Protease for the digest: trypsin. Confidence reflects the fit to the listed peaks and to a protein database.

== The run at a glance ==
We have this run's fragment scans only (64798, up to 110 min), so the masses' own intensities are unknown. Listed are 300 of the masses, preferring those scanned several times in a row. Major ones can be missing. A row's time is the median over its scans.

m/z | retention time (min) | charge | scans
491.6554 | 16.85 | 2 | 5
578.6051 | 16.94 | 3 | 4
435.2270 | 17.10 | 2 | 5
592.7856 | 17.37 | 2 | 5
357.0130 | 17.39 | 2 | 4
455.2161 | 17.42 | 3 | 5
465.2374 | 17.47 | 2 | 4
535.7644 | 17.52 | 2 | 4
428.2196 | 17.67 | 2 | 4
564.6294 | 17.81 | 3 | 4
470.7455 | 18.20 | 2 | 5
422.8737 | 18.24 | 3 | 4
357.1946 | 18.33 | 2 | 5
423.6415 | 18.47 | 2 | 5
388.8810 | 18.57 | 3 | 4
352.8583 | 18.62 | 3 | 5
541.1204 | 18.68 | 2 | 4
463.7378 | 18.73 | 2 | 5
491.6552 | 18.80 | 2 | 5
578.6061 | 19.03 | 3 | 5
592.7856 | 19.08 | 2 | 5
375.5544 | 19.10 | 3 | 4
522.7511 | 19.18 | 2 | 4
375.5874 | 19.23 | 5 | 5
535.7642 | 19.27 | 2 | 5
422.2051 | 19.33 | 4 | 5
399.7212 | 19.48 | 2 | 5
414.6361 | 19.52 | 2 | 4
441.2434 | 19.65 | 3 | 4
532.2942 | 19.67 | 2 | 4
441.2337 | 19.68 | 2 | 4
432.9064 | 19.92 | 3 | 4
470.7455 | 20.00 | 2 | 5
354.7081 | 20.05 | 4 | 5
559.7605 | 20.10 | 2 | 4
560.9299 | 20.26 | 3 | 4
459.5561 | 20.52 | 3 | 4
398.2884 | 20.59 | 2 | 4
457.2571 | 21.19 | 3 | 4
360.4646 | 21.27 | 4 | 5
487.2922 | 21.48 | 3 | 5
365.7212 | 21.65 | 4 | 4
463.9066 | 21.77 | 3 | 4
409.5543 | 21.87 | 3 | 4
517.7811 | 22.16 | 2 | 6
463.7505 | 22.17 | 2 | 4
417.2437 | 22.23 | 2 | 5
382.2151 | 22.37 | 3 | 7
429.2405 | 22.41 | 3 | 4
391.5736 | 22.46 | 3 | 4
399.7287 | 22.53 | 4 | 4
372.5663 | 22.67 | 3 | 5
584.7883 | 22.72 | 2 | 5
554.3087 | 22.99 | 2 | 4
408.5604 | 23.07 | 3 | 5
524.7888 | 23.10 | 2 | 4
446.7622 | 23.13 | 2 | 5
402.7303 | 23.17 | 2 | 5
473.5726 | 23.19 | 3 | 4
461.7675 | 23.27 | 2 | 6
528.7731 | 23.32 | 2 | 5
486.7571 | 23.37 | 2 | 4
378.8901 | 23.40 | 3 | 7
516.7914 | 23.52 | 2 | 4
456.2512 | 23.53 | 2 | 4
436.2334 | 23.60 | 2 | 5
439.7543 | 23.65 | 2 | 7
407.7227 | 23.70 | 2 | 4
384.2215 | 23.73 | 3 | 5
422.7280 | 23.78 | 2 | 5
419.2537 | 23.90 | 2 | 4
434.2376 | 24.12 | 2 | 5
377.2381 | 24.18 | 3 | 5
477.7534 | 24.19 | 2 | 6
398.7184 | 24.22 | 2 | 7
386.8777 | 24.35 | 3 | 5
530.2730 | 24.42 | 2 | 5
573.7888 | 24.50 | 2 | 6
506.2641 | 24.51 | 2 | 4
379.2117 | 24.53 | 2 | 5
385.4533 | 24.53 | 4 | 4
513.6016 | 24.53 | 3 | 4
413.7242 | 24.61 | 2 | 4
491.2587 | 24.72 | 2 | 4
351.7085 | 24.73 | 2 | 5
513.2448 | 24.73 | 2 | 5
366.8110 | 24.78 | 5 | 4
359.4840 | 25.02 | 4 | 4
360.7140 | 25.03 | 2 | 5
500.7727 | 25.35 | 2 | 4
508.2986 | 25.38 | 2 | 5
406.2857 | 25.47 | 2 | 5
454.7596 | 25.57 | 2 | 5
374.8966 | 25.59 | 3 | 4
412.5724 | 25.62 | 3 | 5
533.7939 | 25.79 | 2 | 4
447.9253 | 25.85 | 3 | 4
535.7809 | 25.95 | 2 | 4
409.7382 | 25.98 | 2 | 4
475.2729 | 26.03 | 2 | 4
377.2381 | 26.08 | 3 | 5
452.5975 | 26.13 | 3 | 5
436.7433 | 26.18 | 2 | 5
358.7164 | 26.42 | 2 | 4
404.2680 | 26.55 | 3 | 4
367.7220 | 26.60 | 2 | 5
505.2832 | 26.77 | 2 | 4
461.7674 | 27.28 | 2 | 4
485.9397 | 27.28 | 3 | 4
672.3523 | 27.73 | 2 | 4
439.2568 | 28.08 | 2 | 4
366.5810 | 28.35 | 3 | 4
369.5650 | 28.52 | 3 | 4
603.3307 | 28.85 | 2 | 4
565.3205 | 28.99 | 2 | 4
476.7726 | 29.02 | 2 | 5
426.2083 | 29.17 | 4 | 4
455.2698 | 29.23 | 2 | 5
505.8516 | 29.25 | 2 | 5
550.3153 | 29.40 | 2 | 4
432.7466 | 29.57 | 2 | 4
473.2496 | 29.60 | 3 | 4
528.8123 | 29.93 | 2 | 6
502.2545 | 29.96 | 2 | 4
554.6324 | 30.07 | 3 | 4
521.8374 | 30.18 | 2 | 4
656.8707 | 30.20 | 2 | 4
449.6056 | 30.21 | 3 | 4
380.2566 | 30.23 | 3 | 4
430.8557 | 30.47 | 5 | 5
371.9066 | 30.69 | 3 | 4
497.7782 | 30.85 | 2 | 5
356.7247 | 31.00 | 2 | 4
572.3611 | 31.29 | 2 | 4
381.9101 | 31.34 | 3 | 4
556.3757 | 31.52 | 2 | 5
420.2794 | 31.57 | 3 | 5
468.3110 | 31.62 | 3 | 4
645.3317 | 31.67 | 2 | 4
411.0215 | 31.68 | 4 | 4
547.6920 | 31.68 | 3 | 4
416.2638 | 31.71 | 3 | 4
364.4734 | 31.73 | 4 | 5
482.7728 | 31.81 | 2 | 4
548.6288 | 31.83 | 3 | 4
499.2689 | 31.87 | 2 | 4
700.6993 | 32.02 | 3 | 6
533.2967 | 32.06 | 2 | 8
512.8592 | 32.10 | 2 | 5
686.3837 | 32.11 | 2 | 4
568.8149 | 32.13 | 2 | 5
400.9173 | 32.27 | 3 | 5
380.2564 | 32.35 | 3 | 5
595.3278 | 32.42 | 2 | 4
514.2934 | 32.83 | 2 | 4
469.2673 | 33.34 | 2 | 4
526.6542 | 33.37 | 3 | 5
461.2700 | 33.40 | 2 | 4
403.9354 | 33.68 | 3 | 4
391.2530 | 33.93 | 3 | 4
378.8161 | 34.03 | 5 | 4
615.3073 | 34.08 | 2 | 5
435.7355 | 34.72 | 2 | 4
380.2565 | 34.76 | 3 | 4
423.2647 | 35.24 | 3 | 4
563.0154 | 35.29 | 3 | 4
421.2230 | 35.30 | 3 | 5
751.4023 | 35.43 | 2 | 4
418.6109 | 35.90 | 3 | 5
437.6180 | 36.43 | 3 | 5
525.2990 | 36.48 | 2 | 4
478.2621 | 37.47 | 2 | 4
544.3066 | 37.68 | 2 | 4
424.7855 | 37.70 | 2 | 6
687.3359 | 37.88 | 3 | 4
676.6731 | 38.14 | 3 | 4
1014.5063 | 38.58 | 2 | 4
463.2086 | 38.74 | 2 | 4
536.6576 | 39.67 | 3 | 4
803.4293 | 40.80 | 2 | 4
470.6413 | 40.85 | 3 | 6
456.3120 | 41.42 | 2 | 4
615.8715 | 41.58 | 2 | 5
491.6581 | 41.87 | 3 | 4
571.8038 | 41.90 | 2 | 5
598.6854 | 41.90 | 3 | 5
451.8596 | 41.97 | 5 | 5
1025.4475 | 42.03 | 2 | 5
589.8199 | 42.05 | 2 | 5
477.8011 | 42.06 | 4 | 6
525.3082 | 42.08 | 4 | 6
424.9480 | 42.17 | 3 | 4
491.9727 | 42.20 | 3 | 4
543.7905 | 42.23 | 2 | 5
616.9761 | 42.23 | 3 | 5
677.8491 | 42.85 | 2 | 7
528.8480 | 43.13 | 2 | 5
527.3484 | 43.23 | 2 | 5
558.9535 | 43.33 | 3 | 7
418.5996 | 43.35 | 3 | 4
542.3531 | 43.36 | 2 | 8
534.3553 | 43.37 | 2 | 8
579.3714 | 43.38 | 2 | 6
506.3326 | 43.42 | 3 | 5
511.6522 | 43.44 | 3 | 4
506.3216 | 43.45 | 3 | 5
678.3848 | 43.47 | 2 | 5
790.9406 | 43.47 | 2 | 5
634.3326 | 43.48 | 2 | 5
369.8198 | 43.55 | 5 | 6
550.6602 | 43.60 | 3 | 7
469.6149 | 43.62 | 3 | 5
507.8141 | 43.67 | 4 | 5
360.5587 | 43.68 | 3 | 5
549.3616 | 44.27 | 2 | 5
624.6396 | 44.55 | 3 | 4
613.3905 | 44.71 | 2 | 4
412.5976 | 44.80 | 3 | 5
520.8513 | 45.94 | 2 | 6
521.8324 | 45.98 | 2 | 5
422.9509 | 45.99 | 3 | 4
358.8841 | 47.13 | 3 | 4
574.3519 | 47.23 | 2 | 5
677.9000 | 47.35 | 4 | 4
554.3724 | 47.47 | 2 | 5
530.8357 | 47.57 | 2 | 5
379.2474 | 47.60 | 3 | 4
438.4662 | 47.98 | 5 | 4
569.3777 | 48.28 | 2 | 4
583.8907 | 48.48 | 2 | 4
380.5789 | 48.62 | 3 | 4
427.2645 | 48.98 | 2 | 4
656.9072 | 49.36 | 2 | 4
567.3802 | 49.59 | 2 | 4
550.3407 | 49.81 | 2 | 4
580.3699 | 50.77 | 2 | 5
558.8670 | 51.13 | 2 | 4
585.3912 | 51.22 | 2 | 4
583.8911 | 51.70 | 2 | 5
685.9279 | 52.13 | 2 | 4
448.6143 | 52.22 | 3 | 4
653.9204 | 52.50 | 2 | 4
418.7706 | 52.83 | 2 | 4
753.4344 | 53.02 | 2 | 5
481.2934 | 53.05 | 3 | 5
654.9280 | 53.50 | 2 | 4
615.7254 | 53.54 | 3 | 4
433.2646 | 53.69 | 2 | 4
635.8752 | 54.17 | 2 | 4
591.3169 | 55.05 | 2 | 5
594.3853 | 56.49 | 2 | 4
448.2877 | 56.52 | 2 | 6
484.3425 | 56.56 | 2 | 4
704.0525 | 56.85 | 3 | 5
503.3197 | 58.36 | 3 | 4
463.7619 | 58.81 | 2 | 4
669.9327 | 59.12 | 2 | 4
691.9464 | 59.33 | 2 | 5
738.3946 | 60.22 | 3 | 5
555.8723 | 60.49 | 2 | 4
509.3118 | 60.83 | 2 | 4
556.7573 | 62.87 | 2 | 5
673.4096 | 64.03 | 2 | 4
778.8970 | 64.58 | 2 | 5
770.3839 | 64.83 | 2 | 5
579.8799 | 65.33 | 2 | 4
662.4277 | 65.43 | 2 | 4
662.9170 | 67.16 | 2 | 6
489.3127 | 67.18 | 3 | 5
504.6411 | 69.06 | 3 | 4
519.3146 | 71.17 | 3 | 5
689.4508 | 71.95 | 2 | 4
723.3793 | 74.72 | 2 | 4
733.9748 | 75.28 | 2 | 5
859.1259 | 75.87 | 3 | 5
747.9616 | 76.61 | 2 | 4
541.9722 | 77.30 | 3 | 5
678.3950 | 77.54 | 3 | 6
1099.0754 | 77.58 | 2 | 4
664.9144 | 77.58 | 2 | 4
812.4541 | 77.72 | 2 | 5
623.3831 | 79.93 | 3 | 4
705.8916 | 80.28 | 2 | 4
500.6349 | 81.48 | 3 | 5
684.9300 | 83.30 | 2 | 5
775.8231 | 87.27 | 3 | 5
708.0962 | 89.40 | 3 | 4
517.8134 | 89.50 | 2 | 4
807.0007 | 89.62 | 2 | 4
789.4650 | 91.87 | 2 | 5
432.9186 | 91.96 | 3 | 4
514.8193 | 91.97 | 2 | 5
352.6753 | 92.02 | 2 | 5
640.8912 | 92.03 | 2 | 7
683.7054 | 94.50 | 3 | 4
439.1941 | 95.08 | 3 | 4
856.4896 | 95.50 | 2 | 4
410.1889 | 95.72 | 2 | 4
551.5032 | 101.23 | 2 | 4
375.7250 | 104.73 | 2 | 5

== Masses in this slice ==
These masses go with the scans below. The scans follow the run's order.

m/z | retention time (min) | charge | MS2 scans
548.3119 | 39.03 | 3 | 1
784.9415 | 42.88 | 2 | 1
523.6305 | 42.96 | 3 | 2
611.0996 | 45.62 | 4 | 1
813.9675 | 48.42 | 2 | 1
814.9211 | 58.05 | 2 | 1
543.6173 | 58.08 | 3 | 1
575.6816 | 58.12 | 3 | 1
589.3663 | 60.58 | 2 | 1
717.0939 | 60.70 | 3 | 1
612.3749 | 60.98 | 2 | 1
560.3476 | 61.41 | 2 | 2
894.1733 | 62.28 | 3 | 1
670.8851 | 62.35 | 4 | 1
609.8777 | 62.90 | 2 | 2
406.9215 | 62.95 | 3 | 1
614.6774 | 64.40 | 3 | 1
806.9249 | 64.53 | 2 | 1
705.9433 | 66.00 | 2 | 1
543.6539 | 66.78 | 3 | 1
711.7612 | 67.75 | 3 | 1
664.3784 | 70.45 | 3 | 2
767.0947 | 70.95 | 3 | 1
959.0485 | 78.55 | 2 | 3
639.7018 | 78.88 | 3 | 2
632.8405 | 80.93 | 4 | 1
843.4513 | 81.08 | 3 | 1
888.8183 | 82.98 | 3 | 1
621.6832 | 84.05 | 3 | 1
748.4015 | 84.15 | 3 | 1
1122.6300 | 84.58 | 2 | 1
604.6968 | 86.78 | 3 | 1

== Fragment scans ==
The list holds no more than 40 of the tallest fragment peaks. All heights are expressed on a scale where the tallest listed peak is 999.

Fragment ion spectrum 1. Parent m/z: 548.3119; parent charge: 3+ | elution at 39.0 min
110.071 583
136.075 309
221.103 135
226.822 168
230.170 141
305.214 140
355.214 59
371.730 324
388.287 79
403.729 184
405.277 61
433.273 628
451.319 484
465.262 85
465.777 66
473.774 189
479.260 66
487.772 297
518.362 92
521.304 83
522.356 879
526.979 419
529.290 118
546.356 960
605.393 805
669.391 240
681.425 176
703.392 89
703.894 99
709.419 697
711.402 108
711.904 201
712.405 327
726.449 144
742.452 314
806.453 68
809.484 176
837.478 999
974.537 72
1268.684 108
Ion assignments: 110.07: imm H, 136.08: imm Y, 305.21: cleaved tag, 371.73: y(4)-CH4SO²⁺, 403.73: y(4)²⁺, 405.28: a(1), 433.27: b(1), 451.32: y(1), 479.26: b(5)-NH3²⁺, 487.77: b(5)²⁺, 518.36: a(2), 522.36: y(2), 526.98: parent-CH4SO³⁺, 546.36: b(2), 605.39: y(3)-CH4SO, 669.39: y(3), 681.43: a(3), 709.42: b(3), 742.45: y(4)-CH4SO, 806.45: y(4), 809.48: a(4), 837.48: b(4), 974.54: b(5)
Candidates, best first:
* [+304.2071]-QLYQHM[+15.9949]AK[+304.2071] [99%]

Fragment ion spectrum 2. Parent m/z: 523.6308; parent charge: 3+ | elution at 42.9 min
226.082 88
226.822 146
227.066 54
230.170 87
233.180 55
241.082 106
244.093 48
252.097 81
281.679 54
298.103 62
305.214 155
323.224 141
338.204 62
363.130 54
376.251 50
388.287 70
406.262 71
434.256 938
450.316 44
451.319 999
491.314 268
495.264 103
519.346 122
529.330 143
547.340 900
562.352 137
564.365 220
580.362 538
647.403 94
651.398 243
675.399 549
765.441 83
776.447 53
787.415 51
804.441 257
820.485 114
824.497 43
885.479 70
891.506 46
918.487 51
Ion assignments: 226.08: int EN-H2O, 244.09: int EN, 281.68: y(2)-H2O²⁺, 305.21: cleaved tag, 406.26: a(1), 434.26: b(1), 451.32: y(1), 519.35: a(2), 529.33: b(2)-H2O, 547.34: b(2), 562.35: y(2)-H2O, 580.36: y(2), 647.40: a(3), 651.40: y(3), 675.40: b(3), 765.44: y(4), 776.45: a(4), 787.42: b(4)-NH3, 804.44: b(4), 918.49: b(5)
Candidates, best first:
* [+304.2071]-ELQENAEK[+304.2071] [99%]

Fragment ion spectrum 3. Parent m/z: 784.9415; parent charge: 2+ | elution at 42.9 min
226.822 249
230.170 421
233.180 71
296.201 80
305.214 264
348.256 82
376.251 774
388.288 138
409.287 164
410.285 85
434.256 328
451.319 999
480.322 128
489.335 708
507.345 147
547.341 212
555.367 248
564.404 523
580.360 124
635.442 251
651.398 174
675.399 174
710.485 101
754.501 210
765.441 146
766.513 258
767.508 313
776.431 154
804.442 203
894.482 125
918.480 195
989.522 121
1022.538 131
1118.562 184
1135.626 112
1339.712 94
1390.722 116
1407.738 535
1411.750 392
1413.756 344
Same neutral mass as scan 2, at another charge and at about the same time. Shared peaks include scan 2's b(2), b(3), b(4), b(5), y(1), y(2), y(3) and y(4).
Ion assignments: 305.21: cleaved tag, 434.26: b(1), 451.32: y(1), 547.34: b(2), 580.36: y(2), 651.40: y(3), 675.40: b(3), 765.44: y(4), 776.43: parent-NH3²⁺, 804.44: b(4), 894.48: y(5), 918.48: b(5), 989.52: b(6), 1022.54: y(6), 1118.56: b(7), 1135.63: y(7)
Candidates, best first:
* [+304.2071]-ELQENAEK[+304.2071] [99%]

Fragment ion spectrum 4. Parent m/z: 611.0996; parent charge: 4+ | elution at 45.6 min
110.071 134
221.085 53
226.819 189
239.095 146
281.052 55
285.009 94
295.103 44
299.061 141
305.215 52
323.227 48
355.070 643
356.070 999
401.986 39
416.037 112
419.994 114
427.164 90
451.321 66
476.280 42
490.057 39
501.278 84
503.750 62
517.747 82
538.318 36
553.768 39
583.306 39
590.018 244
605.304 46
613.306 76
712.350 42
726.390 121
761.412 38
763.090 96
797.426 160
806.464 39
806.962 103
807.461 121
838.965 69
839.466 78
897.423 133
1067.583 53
Ion assignments: -
Candidates, best first: unassigned

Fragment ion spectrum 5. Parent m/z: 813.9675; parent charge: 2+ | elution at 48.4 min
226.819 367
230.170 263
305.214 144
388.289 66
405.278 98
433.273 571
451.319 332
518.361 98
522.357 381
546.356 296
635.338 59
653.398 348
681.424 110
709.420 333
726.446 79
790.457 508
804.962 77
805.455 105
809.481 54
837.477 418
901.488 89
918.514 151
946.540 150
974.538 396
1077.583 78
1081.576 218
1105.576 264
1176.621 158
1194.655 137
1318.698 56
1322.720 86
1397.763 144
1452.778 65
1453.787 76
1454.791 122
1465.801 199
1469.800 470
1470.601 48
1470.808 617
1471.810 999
Compared with scan 1, the neutral mass is about 15.99 Da lighter. Shared peaks include scan 1's b(1), b(2), b(3), b(4), b(5), y(1) and y(2). Moved by the same mass: scan 1's y(3) to 653.40, y(4) to 790.46.
Ion assignments: 305.21: cleaved tag, 405.28: a(1), 433.27: b(1), 451.32: y(1), 518.36: a(2), 522.36: y(2), 546.36: b(2), 653.40: y(3), 681.42: a(3), 709.42: b(3), 790.46: y(4), 804.96: parent-H2O²⁺, 805.46: parent-NH3²⁺, 809.48: a(4), 837.48: b(4), 901.49: y(5)-NH3, 918.51: y(5), 946.54: a(5), 974.54: b(5), 1077.58: a(6), 1081.58: y(6), 1105.58: b(6), 1176.62: b(7), 1194.66: y(7)
Candidates, best first:
* [+304.2071]-QLYQHMAK[+304.2071] [99%]

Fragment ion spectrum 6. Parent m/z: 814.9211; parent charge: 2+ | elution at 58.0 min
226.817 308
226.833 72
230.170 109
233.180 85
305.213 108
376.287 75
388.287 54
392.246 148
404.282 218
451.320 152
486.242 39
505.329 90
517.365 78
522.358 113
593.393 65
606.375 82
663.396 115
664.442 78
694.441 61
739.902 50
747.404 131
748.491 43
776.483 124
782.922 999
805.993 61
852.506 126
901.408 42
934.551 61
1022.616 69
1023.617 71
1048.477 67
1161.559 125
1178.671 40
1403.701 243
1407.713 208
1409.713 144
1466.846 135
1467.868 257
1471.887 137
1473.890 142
Ion assignments: 305.21: cleaved tag, 376.29: a(1), 404.28: b(1), 486.24: y(4)-CH4SO, 517.37: b(2), 664.44: b(3), 782.92: parent-CH4SO²⁺, 901.41: y(8)-CH4SO, 1048.48: y(9)-CH4SO, 1161.56: y(10)-CH4SO
Candidates, best first:
* [+304.2071]-VLFAQSEM[+15.9949]NNR [90%]
Likely also present: [+304.2071]-SLTGIGTTAAK[+304.2071]/2 at m/z 814.50, with 451.32: y(1), 505.33: b(2), 522.36: y(2), 593.39: y(3), 606.38: b(3), 663.40: b(4), 694.44: y(4), 776.48: b(5), 852.51: y(6), 934.55: b(7), 1022.62: y(8)

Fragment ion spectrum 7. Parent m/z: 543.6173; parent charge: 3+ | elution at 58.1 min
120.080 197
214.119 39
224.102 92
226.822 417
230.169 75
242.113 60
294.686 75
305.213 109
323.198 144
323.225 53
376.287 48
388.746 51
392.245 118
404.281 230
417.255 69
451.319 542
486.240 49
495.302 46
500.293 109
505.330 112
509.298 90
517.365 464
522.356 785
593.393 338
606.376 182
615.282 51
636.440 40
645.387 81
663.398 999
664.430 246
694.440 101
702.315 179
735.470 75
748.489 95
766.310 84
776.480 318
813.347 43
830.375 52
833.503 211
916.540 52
Same neutral mass as scan 6, at another charge and at about the same time. Recurring here: scan 6's b(1), b(2) and b(3).
Ion assignments: 120.08: imm F, 305.21: cleaved tag, 376.29: a(1), 404.28: b(1), 486.24: y(4)-CH4SO, 517.37: b(2), 615.28: y(5)-CH4SO, 636.44: a(3), 664.43: b(3), 702.32: y(6)-CH4SO, 735.47: b(4), 766.31: y(6), 830.38: y(7)-CH4SO
Candidates, best first:
* [+304.2071]-VLFAQSEM[+15.9949]NNR [99%]
Likely also present: [+304.2071]-SLTGIGTTAAK[+304.2071]/3 at m/z 543.33, with 451.32: y(1), 505.33: b(2), 522.36: y(2), 593.39: y(3), 606.38: b(3), 663.40: b(4), 694.44: y(4), 776.48: b(5), 833.50: b(6)

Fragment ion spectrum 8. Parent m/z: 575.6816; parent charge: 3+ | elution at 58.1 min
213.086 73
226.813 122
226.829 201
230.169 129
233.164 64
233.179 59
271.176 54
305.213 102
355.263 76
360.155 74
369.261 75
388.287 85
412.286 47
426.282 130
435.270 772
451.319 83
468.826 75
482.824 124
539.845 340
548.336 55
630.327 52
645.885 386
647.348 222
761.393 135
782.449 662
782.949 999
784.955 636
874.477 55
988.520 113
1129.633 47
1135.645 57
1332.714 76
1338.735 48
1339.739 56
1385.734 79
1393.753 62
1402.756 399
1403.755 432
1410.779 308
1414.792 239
Ion assignments: 271.18: y(2)-NH3, 305.21: cleaved tag, 360.16: int PDF, 369.26: b(1)²⁺, 426.28: b(2)²⁺, 435.27: y(3), 482.82: b(3)²⁺, 539.85: b(4)²⁺, 630.33: y(5)-NH3, 645.89: b(6)²⁺, 647.35: y(5), 761.39: y(6), 874.48: y(7), 988.52: y(8)
Candidates, best first:
* [+304.2071]-K[+304.2071]NINPDFIR [99%]

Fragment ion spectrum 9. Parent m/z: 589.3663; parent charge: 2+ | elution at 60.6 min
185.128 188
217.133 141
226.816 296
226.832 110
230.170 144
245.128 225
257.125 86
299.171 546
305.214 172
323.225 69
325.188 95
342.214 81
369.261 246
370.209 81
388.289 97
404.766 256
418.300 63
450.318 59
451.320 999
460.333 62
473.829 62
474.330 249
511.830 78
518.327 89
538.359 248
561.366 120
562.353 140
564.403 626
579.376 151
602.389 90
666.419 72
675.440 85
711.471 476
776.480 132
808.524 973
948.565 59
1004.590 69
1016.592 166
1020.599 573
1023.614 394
Ion assignments: 185.13: b(2), 217.13: int PF-CO, 245.13: int PF, 257.13: int ANA, 299.17: b(3), 305.21: cleaved tag, 342.21: a(4), 370.21: b(4), 404.77: y(4)²⁺, 451.32: y(1), 564.40: y(2), 711.47: y(3), 808.52: y(4)
Candidates, best first:
* LANAPFIK[+304.2071] [99%]

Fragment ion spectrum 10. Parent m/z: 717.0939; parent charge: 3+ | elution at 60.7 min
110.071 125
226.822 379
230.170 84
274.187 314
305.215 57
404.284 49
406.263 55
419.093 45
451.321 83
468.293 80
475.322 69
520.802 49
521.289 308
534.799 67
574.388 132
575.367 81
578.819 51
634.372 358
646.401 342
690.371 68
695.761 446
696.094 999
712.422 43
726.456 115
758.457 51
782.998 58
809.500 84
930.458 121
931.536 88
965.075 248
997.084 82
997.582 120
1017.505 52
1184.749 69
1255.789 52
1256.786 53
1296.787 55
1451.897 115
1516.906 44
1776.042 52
Ion assignments: 305.22: cleaved tag, 406.26: b(1), 468.29: y(4)-CH4SO, 521.29: b(2), 634.37: b(3), 695.76: parent-CH4SO³⁺, 696.09: parent-CH4SO³⁺ iso1, 726.46: y(12)-CH4SO²⁺, 758.46: y(12)²⁺, 809.50: b(11)²⁺, 1184.75: y(9)-CH4SO, 1255.79: y(10)-CH4SO, 1256.79: y(10)-CH4SO iso1, 1451.90: y(12)-CH4SO
Candidates, best first:
* [+304.2071]-TDIPVAGGAVK[+304.2071]PLM[+15.9949]R [90%]

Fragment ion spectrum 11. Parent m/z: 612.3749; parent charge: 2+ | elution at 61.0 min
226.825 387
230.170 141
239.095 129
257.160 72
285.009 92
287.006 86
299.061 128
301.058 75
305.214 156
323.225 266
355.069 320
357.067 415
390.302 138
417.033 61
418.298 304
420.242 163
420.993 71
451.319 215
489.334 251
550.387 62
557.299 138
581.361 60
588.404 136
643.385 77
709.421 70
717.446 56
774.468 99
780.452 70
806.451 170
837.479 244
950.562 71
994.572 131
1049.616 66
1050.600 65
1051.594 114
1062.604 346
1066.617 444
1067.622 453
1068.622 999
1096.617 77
Ion assignments: 257.16: y(2)-NH3, 305.21: cleaved tag, 390.30: a(1), 418.30: b(1), 581.36: b(2), 643.39: y(7), 709.42: b(4), 780.45: b(5), 806.45: y(8), 837.48: b(6), 950.56: b(7), 1049.62: b(8)
Candidates, best first:
* [+304.2071]-LYAGAGIVR [99%]

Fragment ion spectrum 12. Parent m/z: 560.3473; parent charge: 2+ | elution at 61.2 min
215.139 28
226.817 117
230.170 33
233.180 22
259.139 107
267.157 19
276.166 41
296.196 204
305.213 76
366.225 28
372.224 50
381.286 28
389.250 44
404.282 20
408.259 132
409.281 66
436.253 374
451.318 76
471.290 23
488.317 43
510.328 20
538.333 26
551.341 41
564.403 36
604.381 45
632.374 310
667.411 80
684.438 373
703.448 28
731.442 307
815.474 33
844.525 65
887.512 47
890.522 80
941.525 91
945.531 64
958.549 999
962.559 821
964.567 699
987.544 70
Ion assignments: 259.14: y(2)-NH3, 276.17: y(2), 296.20: int PVV, 305.21: cleaved tag, 372.22: y(3)-NH3, 389.25: y(3), 408.26: a(1), 409.28: int PVVI, 436.25: b(1), 471.29: y(4)-NH3, 488.32: y(4), 510.33: int PVVIT, 551.34: parent-H2O²⁺, 604.38: a(3), 632.37: b(3), 667.41: y(6)-NH3, 684.44: y(6), 703.45: a(4), 731.44: b(4), 844.53: b(5)
Candidates, best first:
* [+304.2071]-MPVVITR [98%]

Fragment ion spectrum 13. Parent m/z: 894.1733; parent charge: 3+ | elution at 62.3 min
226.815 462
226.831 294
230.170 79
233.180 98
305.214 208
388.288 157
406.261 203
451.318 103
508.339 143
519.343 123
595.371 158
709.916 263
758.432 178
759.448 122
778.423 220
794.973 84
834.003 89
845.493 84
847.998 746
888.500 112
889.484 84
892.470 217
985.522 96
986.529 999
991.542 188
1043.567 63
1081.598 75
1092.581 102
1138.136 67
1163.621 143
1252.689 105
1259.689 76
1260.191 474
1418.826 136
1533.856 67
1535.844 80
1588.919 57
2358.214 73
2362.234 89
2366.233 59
Ion assignments: 305.21: cleaved tag, 406.26: b(1), 451.32: y(1), 508.34: y(2), 519.34: b(2), 595.37: y(3), 709.92: y(7)²⁺, 758.43: y(4), 759.45: y(8)²⁺, 778.42: b(5), 794.97: y(9)²⁺, 845.49: y(10)²⁺, 848.00: b(11)²⁺, 888.50: parent-NH3³⁺, 889.48: y(5), 892.47: b(6), 986.53: y(6), 991.54: b(7), 1043.57: b(14)²⁺, 1081.60: y(15)²⁺, 1092.58: b(8), 1138.14: y(16)²⁺, 1163.62: b(9), 1418.83: y(7), 1588.92: y(9)
Candidates, best first:
* [+304.2071]-TISGDNVTAVK[+304.2071]PMYSGK[+304.2071] [99%]

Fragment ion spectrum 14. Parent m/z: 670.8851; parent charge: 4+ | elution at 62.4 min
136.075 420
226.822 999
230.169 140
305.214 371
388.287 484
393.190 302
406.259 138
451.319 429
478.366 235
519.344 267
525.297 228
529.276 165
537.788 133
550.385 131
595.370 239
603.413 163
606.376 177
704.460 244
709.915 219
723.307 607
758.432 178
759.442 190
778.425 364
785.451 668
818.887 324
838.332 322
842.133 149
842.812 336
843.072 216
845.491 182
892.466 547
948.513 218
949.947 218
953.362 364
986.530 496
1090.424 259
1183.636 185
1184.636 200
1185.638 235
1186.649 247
The same neutral mass as scan 13, in a different charge state and at about the same time. Shared peaks include scan 13's b(6), y(1), y(3), y(4), y(6), y(7)²⁺, y(8)²⁺ and y(10)²⁺.
Ion assignments: 136.08: imm Y, 305.21: cleaved tag, 406.26: b(1), 451.32: y(1), 519.34: b(2), 595.37: y(3), 603.41: int AVK[+304.2071], 606.38: b(3), 704.46: int TAVK[+304.2071], 709.92: y(7)²⁺, 758.43: y(4), 759.44: y(8)²⁺, 778.43: b(5), 845.49: y(10)²⁺, 892.47: b(6), 986.53: y(6)
Candidates, best first:
* [+304.2071]-TISGDNVTAVK[+304.2071]PMYSGK[+304.2071] [99%]

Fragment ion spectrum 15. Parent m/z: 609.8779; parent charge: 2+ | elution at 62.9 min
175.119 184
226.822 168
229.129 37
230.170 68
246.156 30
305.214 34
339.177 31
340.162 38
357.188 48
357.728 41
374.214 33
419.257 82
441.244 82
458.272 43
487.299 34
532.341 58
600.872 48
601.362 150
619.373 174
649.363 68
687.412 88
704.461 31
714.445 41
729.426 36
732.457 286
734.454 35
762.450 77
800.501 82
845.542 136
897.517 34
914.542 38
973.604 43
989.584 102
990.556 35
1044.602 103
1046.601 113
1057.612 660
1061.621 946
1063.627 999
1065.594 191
Ion assignments: 175.12: y(1), 229.13: y(2)-NH3, 246.16: y(2), 305.21: cleaved tag, 357.19: y(3)-NH3, 374.21: y(3), 419.26: b(1), 487.30: y(4), 532.34: b(2), 600.87: parent-H2O²⁺, 601.36: parent-NH3²⁺, 619.37: b(3), 687.41: y(6), 704.46: a(4), 714.45: b(4)-H2O, 732.46: b(4), 800.50: y(7), 845.54: b(5), 973.60: b(6)
Candidates, best first:
* [+304.2071]-NLSLLQAR [99%]
Likely also present: [+304.2071]-WTGIPVSR/2 at m/z 610.36, with 458.27: y(4), 649.36: b(3), 729.43: y(7), 762.45: b(4)

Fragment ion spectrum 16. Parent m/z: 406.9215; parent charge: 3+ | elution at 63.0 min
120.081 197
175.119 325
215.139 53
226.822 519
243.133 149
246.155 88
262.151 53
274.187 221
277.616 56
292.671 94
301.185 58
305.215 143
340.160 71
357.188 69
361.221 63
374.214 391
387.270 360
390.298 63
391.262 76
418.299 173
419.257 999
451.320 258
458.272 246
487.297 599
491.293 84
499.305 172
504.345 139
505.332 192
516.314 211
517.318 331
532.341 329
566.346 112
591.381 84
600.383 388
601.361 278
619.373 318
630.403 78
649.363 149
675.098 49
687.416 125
The same neutral mass as scan 15, at another charge and at about the same time. Shared peaks include scan 15's b(1), b(2), b(3), y(1), y(2), y(3), y(4) and y(6).
Ion assignments: 175.12: y(1), 246.16: y(2), 305.22: cleaved tag, 357.19: y(3)-NH3, 374.21: y(3), 391.26: a(1), 419.26: b(1), 487.30: y(4), 504.35: a(2), 532.34: b(2), 591.38: a(3), 600.38: y(5), 601.36: b(3)-H2O, 619.37: b(3), 687.42: y(6)
Candidates, best first:
* [+304.2071]-NLSLLQAR [99%]

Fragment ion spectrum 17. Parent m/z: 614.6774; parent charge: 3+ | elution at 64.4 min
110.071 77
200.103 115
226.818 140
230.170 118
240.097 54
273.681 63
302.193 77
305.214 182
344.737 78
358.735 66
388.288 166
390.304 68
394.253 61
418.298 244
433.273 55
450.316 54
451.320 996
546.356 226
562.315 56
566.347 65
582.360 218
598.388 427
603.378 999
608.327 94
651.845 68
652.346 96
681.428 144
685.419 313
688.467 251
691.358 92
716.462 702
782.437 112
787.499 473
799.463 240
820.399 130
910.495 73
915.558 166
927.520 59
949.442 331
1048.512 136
Ion assignments: 305.21: cleaved tag, 433.27: b(1), 451.32: y(1), 562.32: b(2), 582.36: y(2), 681.43: y(3), 691.36: b(3), 820.40: b(4), 949.44: b(5), 1048.51: b(6)
Candidates, best first:
* [+304.2071]-QEEEEVIVMK[+304.2071] [99%]
Likely also present: [+304.2071]-LQGIAQQNSFK[+304.2071]/3 at m/z 614.70, with 546.36: b(2), 598.39: y(2), 603.38: b(3), 685.42: y(3), 716.46: b(4), 787.50: b(5), 799.46: y(4), 915.56: b(6), 927.52: y(5)

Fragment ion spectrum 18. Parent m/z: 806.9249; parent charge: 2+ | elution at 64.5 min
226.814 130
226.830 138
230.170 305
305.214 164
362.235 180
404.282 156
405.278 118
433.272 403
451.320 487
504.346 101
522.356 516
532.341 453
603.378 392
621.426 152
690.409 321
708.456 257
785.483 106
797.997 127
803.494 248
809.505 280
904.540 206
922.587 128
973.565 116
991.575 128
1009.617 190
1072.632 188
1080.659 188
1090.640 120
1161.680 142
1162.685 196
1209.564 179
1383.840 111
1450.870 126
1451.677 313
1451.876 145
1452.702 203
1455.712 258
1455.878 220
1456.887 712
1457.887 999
Ion assignments: 305.21: cleaved tag, 404.28: b(1), 1209.56: y(10)
Candidates, best first:
* [+304.2071]-VLFAQSEMNNR [60%]
Likely also present: [+304.2071]-GAVASLTSVAK[+304.2071]/2 at m/z 806.50, with 433.27: b(2), 451.32: y(1), 522.36: y(2), 532.34: b(3), 603.38: b(4), 621.43: y(3), 690.41: b(5), 708.46: y(4), 803.49: b(6), 809.51: y(5), 904.54: b(7), 922.59: y(6), 991.58: b(8), 1009.62: y(7), 1080.66: y(8), 1090.64: b(9), 1161.68: b(10)

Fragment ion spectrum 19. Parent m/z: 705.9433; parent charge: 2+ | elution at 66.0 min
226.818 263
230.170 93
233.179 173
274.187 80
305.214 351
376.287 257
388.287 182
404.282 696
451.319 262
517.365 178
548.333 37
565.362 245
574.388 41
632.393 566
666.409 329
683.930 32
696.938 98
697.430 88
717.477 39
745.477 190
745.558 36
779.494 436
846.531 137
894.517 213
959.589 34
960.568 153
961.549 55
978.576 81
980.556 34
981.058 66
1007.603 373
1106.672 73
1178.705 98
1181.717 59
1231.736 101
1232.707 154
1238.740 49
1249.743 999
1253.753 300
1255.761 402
Ion assignments: 305.21: cleaved tag, 376.29: a(1), 404.28: b(1), 451.32: y(1), 517.37: b(2), 548.33: y(2)-NH3, 565.36: y(2), 632.39: b(3), 666.41: y(3), 696.94: parent-H2O²⁺, 697.43: parent-NH3²⁺, 717.48: a(4), 745.48: b(4), 779.49: y(4), 846.53: b(5), 894.52: y(5), 960.57: b(6), 1007.60: y(6)
Candidates, best first:
* [+304.2071]-VIDLTNK[+304.2071] [75%]
* [+304.2071]-VLDLTNK[+304.2071] [25%]
These differ only by I and L, which have the same mass.

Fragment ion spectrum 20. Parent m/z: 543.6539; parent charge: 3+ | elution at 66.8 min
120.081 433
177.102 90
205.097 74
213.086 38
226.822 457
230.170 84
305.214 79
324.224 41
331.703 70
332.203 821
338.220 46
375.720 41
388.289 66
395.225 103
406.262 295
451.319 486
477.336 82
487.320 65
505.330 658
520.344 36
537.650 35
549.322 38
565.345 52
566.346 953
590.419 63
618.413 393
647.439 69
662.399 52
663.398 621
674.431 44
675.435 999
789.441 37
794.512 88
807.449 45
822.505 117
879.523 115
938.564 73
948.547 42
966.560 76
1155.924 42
Ion assignments: 120.08: imm F, 177.10: int GF-CO, 205.10: int GF, 213.09: int PN[+0.9840], 305.21: cleaved tag, 332.20: y(3)²⁺, 375.72: y(4)²⁺, 395.23: y(5)-H2O²⁺, 406.26: b(1), 451.32: y(1), 477.34: a(2), 487.32: b(2)-H2O, 505.33: b(2), 537.65: parent-H2O³⁺, 549.32: y(2)-NH3, 566.35: y(2), 590.42: a(3), 618.41: b(3), 647.44: a(4), 663.40: y(3), 675.44: b(4), 789.44: y(5)-H2O, 794.51: a(5), 807.45: y(5), 822.51: b(5), 879.52: b(6), 938.56: a(7), 948.55: b(7)-H2O, 966.56: b(7)
Candidates, best first:
* [+304.2071]-TVIGFGSPN[+0.9840]K[+304.2071] [99%]

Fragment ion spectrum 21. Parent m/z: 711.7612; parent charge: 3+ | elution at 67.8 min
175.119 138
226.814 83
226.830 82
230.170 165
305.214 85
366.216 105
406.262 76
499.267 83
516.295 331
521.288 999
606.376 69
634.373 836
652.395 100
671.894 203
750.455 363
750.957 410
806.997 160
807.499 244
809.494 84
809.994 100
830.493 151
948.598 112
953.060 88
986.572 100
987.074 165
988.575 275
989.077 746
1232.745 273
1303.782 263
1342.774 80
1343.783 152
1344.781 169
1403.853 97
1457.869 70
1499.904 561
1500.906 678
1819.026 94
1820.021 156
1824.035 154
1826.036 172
Against scan 10, the neutral mass is about 16.00 Da lighter. Shared peaks include scan 10's b(1), b(2), b(3) and b(11)²⁺. Moved by the same mass, divided by the ion's charge: that scan's y(12)²⁺ to 750.46.
Ion assignments: 175.12: y(1), 305.21: cleaved tag, 406.26: b(1), 499.27: y(4)-NH3, 516.30: y(4), 521.29: b(2), 606.38: a(3), 634.37: b(3), 652.40: y(10)²⁺, 750.46: y(12)²⁺, 750.96: y(12)²⁺ iso1, 807.00: y(13)²⁺, 807.50: y(13)²⁺ iso1, 809.49: b(11)²⁺, 809.99: b(11)²⁺ iso1, 830.49: b(5), 948.60: y(5), 1232.75: y(9), 1303.78: y(10), 1499.90: y(12), 1500.91: y(12) iso1
Candidates, best first:
* [+304.2071]-TDIPVAGGAVK[+304.2071]PLMR [99%]

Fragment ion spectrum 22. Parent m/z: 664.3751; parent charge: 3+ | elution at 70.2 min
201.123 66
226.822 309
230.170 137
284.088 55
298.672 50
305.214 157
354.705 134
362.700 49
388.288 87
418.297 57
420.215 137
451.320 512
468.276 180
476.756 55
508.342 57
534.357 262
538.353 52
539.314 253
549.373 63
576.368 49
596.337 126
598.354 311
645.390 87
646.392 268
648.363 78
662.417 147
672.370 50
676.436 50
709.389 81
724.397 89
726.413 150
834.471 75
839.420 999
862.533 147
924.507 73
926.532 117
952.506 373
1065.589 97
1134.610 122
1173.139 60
Ion assignments: 201.12: int IS, 305.21: cleaved tag, 451.32: y(1), 468.28: b(1), 534.36: y(2)-CH4SO, 539.31: b(2), 596.34: b(3), 598.35: y(2), 662.42: y(3)-CH4SO, 709.39: y(3)-NH3, 724.40: b(4), 726.41: y(3), 839.42: b(5), 862.53: y(5)-CH4SO, 924.51: a(6), 926.53: y(5), 952.51: b(6), 1065.59: b(7), 1134.61: b(8)-H2O
Candidates, best first:
* [+304.2071]-YAGQDLISLQM[+15.9949]K[+304.2071] [99%]

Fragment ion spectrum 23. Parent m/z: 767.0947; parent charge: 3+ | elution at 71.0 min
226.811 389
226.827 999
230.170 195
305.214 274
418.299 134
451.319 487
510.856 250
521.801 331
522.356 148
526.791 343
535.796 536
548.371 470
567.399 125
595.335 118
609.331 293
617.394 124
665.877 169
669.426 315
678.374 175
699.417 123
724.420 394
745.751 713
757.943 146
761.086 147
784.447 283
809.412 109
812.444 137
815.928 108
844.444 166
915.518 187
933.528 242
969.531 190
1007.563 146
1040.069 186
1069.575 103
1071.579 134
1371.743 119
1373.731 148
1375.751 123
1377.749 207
Ion assignments: 305.21: cleaved tag, 451.32: y(1), 522.36: y(2), 526.79: b(8)-H2O²⁺, 535.80: b(8)²⁺, 609.33: b(9)²⁺, 617.39: b(3), 665.88: b(10)²⁺, 669.43: y(3), 761.09: parent-H2O³⁺, 784.45: y(4), 815.93: b(13)²⁺, 915.52: b(7)-H2O, 933.53: b(7), 969.53: y(6)
Candidates, best first:
* [+304.2071]-ALQAGTSHFLGQN[+0.9840]FAK[+304.2071] [98%]

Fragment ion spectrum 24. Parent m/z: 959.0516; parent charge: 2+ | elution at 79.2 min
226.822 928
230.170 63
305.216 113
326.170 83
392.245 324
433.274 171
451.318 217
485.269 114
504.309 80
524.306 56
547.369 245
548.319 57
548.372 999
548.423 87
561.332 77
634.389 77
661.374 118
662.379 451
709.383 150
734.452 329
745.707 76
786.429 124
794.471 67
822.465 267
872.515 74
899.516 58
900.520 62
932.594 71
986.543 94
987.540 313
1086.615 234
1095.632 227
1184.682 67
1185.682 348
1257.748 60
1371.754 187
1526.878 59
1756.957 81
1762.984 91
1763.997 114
Ion assignments: 305.22: cleaved tag, 392.25: b(1), 451.32: y(1), 548.32: y(7)²⁺, 709.38: b(4), 786.43: y(4), 794.47: a(5), 822.47: b(5), 899.52: y(5), 900.52: y(5) iso1, 1095.63: y(7)
Candidates, best first:
* [+304.2071]-SPYGIPVIGYDK[+304.2071] [99%]

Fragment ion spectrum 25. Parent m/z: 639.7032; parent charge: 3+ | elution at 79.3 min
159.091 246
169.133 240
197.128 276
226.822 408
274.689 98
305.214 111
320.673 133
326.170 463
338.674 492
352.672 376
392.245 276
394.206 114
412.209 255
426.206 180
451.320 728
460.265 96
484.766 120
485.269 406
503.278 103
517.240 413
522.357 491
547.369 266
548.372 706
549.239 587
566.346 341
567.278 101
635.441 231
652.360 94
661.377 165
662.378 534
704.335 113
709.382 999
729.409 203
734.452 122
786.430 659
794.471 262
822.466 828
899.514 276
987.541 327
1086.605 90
Same neutral mass as scan 24, in a different charge state and at about the same time. The peaks in common include that scan's b(1), b(4), b(5), y(1), y(4) and y(5).
Ion assignments: 305.21: cleaved tag, 392.25: b(1), 451.32: y(1), 566.35: y(2), 652.36: b(3), 709.38: b(4), 729.41: y(3), 786.43: y(4), 794.47: a(5), 822.47: b(5), 899.51: y(5)
Candidates, best first:
* [+304.2071]-SPYGIPVIGYDK[+304.2071] [99%]
Likely also present: [+304.2071]-QAGTPIDVVWPK[+304.2071]/3 at m/z 640.38, with 548.37: y(2), 662.38: b(4), 734.45: y(3), 987.54: b(7), 1086.61: b(8)

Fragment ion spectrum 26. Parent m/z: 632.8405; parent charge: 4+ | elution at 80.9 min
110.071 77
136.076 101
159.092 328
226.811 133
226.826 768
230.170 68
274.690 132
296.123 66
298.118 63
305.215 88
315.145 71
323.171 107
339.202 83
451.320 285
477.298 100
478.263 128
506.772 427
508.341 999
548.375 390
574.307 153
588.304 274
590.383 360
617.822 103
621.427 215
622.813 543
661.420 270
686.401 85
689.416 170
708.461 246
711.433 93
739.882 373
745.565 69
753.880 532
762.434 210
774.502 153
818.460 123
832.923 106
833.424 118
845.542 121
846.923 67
Ion assignments: 110.07: imm H, 136.08: imm Y, 159.09: imm W, 305.22: cleaved tag, 315.15: int WQ, 451.32: y(1), 478.26: b(6)²⁺, 506.77: b(7)²⁺, 508.34: y(2), 588.30: b(8)²⁺, 621.43: y(3), 622.81: b(9)-H2O²⁺, 689.42: b(4), 708.46: y(4), 753.88: b(11)²⁺, 818.46: b(5), 846.92: b(12)²⁺
Candidates, best first:
* [+304.2071]-GVIDEHGYSPFWQSLGK[+304.2071] [99%]
Likely also present: [+304.2071]-VGSILAPSEPGPAPLQYPK[+304.2071]/4 at m/z 633.12, with 548.38: y(2), 661.42: b(4), 711.43: y(3), 774.50: b(5), 845.54: b(6)

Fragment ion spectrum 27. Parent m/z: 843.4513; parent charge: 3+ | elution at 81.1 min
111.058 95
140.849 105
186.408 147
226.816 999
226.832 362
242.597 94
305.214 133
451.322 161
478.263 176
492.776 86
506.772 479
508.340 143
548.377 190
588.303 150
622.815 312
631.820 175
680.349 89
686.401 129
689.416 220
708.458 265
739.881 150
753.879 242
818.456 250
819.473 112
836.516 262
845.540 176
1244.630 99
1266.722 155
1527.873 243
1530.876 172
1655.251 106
The same neutral mass as scan 26, in a different charge state and at about the same time. Recurring here: that scan's b(5), b(6)²⁺, b(7)²⁺, b(8)²⁺, b(11)²⁺, y(1), y(2) and y(4).
Ion assignments: 305.21: cleaved tag, 451.32: y(1), 478.26: b(6)²⁺, 506.77: b(7)²⁺, 508.34: y(2), 588.30: b(8)²⁺, 622.82: b(9)-H2O²⁺, 631.82: b(9)²⁺, 680.35: b(10)²⁺, 689.42: b(4), 708.46: y(4), 753.88: b(11)²⁺, 818.46: b(5), 836.52: y(5), 1244.63: b(9)-H2O, 1266.72: y(8)
Candidates, best first:
* [+304.2071]-GVIDEHGYSPFWQSLGK[+304.2071] [99%]

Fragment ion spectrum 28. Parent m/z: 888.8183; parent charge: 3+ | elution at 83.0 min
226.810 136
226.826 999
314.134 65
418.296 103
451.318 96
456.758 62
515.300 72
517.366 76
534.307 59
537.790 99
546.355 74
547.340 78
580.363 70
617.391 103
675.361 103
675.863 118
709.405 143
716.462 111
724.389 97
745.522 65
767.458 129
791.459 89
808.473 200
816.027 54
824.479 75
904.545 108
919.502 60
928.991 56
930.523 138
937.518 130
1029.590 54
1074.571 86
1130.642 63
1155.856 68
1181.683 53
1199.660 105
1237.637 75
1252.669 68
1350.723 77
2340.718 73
Ion assignments: 418.30: b(1), 451.32: y(1), 517.37: b(2), 537.79: y(6)²⁺, 580.36: y(2), 675.86: y(8)²⁺, 709.41: y(3), 724.39: y(9)²⁺, 767.46: b(4), 808.47: y(4), 919.50: y(5)-H2O, 928.99: b(13)²⁺, 930.52: b(5), 937.52: y(5), 1029.59: b(6), 1074.57: y(6), 1130.64: b(7), 1199.66: b(8)-H2O, 1237.64: y(7), 1350.72: y(8)
Candidates, best first:
* [+304.2071]-LVYSYVTSPLYHEVEEK[+304.2071] [99%]

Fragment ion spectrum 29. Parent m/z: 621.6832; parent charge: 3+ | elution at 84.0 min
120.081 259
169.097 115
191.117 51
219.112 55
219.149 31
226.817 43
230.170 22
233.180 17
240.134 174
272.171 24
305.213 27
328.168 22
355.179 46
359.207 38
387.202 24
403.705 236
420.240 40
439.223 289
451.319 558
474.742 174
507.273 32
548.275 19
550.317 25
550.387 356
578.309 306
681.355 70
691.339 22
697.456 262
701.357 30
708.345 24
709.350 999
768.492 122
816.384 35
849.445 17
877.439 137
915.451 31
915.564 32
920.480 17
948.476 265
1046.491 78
Ion assignments: 120.08: imm F, 169.10: int PA, 191.12: int AF-CO, 219.11: int AF, 240.13: int PAA, 305.21: cleaved tag, 387.20: int PAAF, 420.24: b(1), 451.32: y(1), 507.27: b(2), 550.32: a(3), 550.39: y(2), 578.31: b(3), 681.36: a(4), 691.34: b(4)-H2O, 697.46: y(3), 709.35: b(4), 768.49: y(4), 849.45: a(6), 877.44: b(6), 915.56: y(5), 920.48: a(7), 948.48: b(7)
Candidates, best first:
* [+304.2071]-DSAMPAAFAFVK[+304.2071] [99%]

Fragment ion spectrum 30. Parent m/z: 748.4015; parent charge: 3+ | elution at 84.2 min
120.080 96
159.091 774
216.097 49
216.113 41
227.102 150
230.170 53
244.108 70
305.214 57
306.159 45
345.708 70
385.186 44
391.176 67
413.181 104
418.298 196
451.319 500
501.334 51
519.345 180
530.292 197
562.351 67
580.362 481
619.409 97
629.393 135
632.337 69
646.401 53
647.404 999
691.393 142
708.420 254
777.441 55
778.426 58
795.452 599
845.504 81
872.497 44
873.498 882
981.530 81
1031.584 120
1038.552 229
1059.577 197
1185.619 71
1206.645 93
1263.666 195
Ion assignments: 159.09: imm W, 305.21: cleaved tag, 451.32: y(1), 873.50: b(5), 1031.58: a(7), 1059.58: b(7)
Candidates, best first:
* [+304.2071]-QAQQLGEWLMADDK[+304.2071] at M+2 [30%]

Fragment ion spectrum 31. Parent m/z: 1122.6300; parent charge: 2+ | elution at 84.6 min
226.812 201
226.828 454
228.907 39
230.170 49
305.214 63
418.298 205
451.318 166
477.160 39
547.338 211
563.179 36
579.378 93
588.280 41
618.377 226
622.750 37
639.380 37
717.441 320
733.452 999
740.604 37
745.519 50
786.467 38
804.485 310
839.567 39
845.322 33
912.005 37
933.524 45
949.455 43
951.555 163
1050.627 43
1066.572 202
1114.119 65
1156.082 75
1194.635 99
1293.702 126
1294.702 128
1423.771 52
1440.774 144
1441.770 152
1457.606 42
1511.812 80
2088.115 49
Ion assignments: 305.21: cleaved tag, 418.30: b(1), 451.32: y(1), 547.34: b(2), 579.38: y(2), 618.38: b(3), 717.44: b(4), 733.45: y(4), 786.47: b(5)-H2O, 804.49: b(5), 933.52: b(6)-H2O, 951.56: b(6), 1050.63: y(7), 1066.57: b(7), 1114.12: parent-NH3²⁺, 1194.64: b(8), 1293.70: b(9), 1294.70: b(9) iso1, 1440.77: b(10), 1441.77: b(10) iso1, 1511.81: b(11)
Candidates, best first:
* [+304.2071]-LEAVSFDQVFAPGQK[+304.2071] [99%]

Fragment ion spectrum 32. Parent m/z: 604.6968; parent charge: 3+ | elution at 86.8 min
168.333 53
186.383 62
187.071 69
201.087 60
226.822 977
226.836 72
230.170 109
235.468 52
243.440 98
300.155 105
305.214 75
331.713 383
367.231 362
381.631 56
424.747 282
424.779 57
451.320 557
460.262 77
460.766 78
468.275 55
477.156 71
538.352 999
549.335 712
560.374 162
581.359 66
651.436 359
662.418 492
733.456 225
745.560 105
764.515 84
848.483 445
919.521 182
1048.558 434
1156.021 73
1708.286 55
Ion assignments: 187.07: int AD, 201.09: int AE, 300.16: int LAD, 305.21: cleaved tag, 451.32: y(1), 538.35: y(2), 549.34: b(2), 651.44: y(3), 662.42: b(3), 733.46: b(4), 764.52: y(4), 848.48: b(5), 919.52: b(6), 1048.56: b(7)
Candidates, best first:
* [+304.2071]-PFLADAELLSK[+304.2071] [99%]

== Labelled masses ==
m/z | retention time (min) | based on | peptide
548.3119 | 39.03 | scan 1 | [+304.2071]-QLYQHM[+15.9949]AK[+304.2071]
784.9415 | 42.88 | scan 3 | [+304.2071]-ELQENAEK[+304.2071]
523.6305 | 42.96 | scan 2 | [+304.2071]-ELQENAEK[+304.2071]
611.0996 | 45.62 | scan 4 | unknown
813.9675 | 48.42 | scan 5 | [+304.2071]-QLYQHMAK[+304.2071]
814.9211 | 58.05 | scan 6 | [+304.2071]-VLFAQSEM[+15.9949]NNR
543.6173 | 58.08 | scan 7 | [+304.2071]-VLFAQSEM[+15.9949]NNR
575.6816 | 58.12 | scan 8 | [+304.2071]-K[+304.2071]NINPDFIR
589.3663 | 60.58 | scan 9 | LANAPFIK[+304.2071]
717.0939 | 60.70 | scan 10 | [+304.2071]-TDIPVAGGAVK[+304.2071]PLM[+15.9949]R
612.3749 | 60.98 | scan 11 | [+304.2071]-LYAGAGIVR
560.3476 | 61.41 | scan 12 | [+304.2071]-MPVVITR
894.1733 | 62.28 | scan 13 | [+304.2071]-TISGDNVTAVK[+304.2071]PMYSGK[+304.2071]
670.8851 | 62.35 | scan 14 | [+304.2071]-TISGDNVTAVK[+304.2071]PMYSGK[+304.2071]
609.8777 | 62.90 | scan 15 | [+304.2071]-NLSLLQAR
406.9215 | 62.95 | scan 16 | [+304.2071]-NLSLLQAR
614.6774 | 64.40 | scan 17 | [+304.2071]-QEEEEVIVMK[+304.2071]
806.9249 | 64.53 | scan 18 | [+304.2071]-VLFAQSEMNNR (uncertain)
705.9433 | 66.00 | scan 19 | [+304.2071]-VIDLTNK[+304.2071] (I or L uncertain)
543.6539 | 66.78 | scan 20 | [+304.2071]-TVIGFGSPN[+0.9840]K[+304.2071]
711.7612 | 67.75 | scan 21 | [+304.2071]-TDIPVAGGAVK[+304.2071]PLMR
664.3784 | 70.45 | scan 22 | [+304.2071]-YAGQDLISLQM[+15.9949]K[+304.2071]
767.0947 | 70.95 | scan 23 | [+304.2071]-ALQAGTSHFLGQN[+0.9840]FAK[+304.2071]
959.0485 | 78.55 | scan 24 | [+304.2071]-SPYGIPVIGYDK[+304.2071]
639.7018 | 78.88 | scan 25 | [+304.2071]-SPYGIPVIGYDK[+304.2071]
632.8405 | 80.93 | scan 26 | [+304.2071]-GVIDEHGYSPFWQSLGK[+304.2071]
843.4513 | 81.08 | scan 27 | [+304.2071]-GVIDEHGYSPFWQSLGK[+304.2071]
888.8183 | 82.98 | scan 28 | [+304.2071]-LVYSYVTSPLYHEVEEK[+304.2071]
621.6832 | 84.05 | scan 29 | [+304.2071]-DSAMPAAFAFVK[+304.2071]
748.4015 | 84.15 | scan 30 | [+304.2071]-QAQQLGEWLMADDK[+304.2071] at M+2 (only a guess)
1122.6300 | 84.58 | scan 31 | [+304.2071]-LEAVSFDQVFAPGQK[+304.2071]
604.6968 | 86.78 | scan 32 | [+304.2071]-PFLADAELLSK[+304.2071]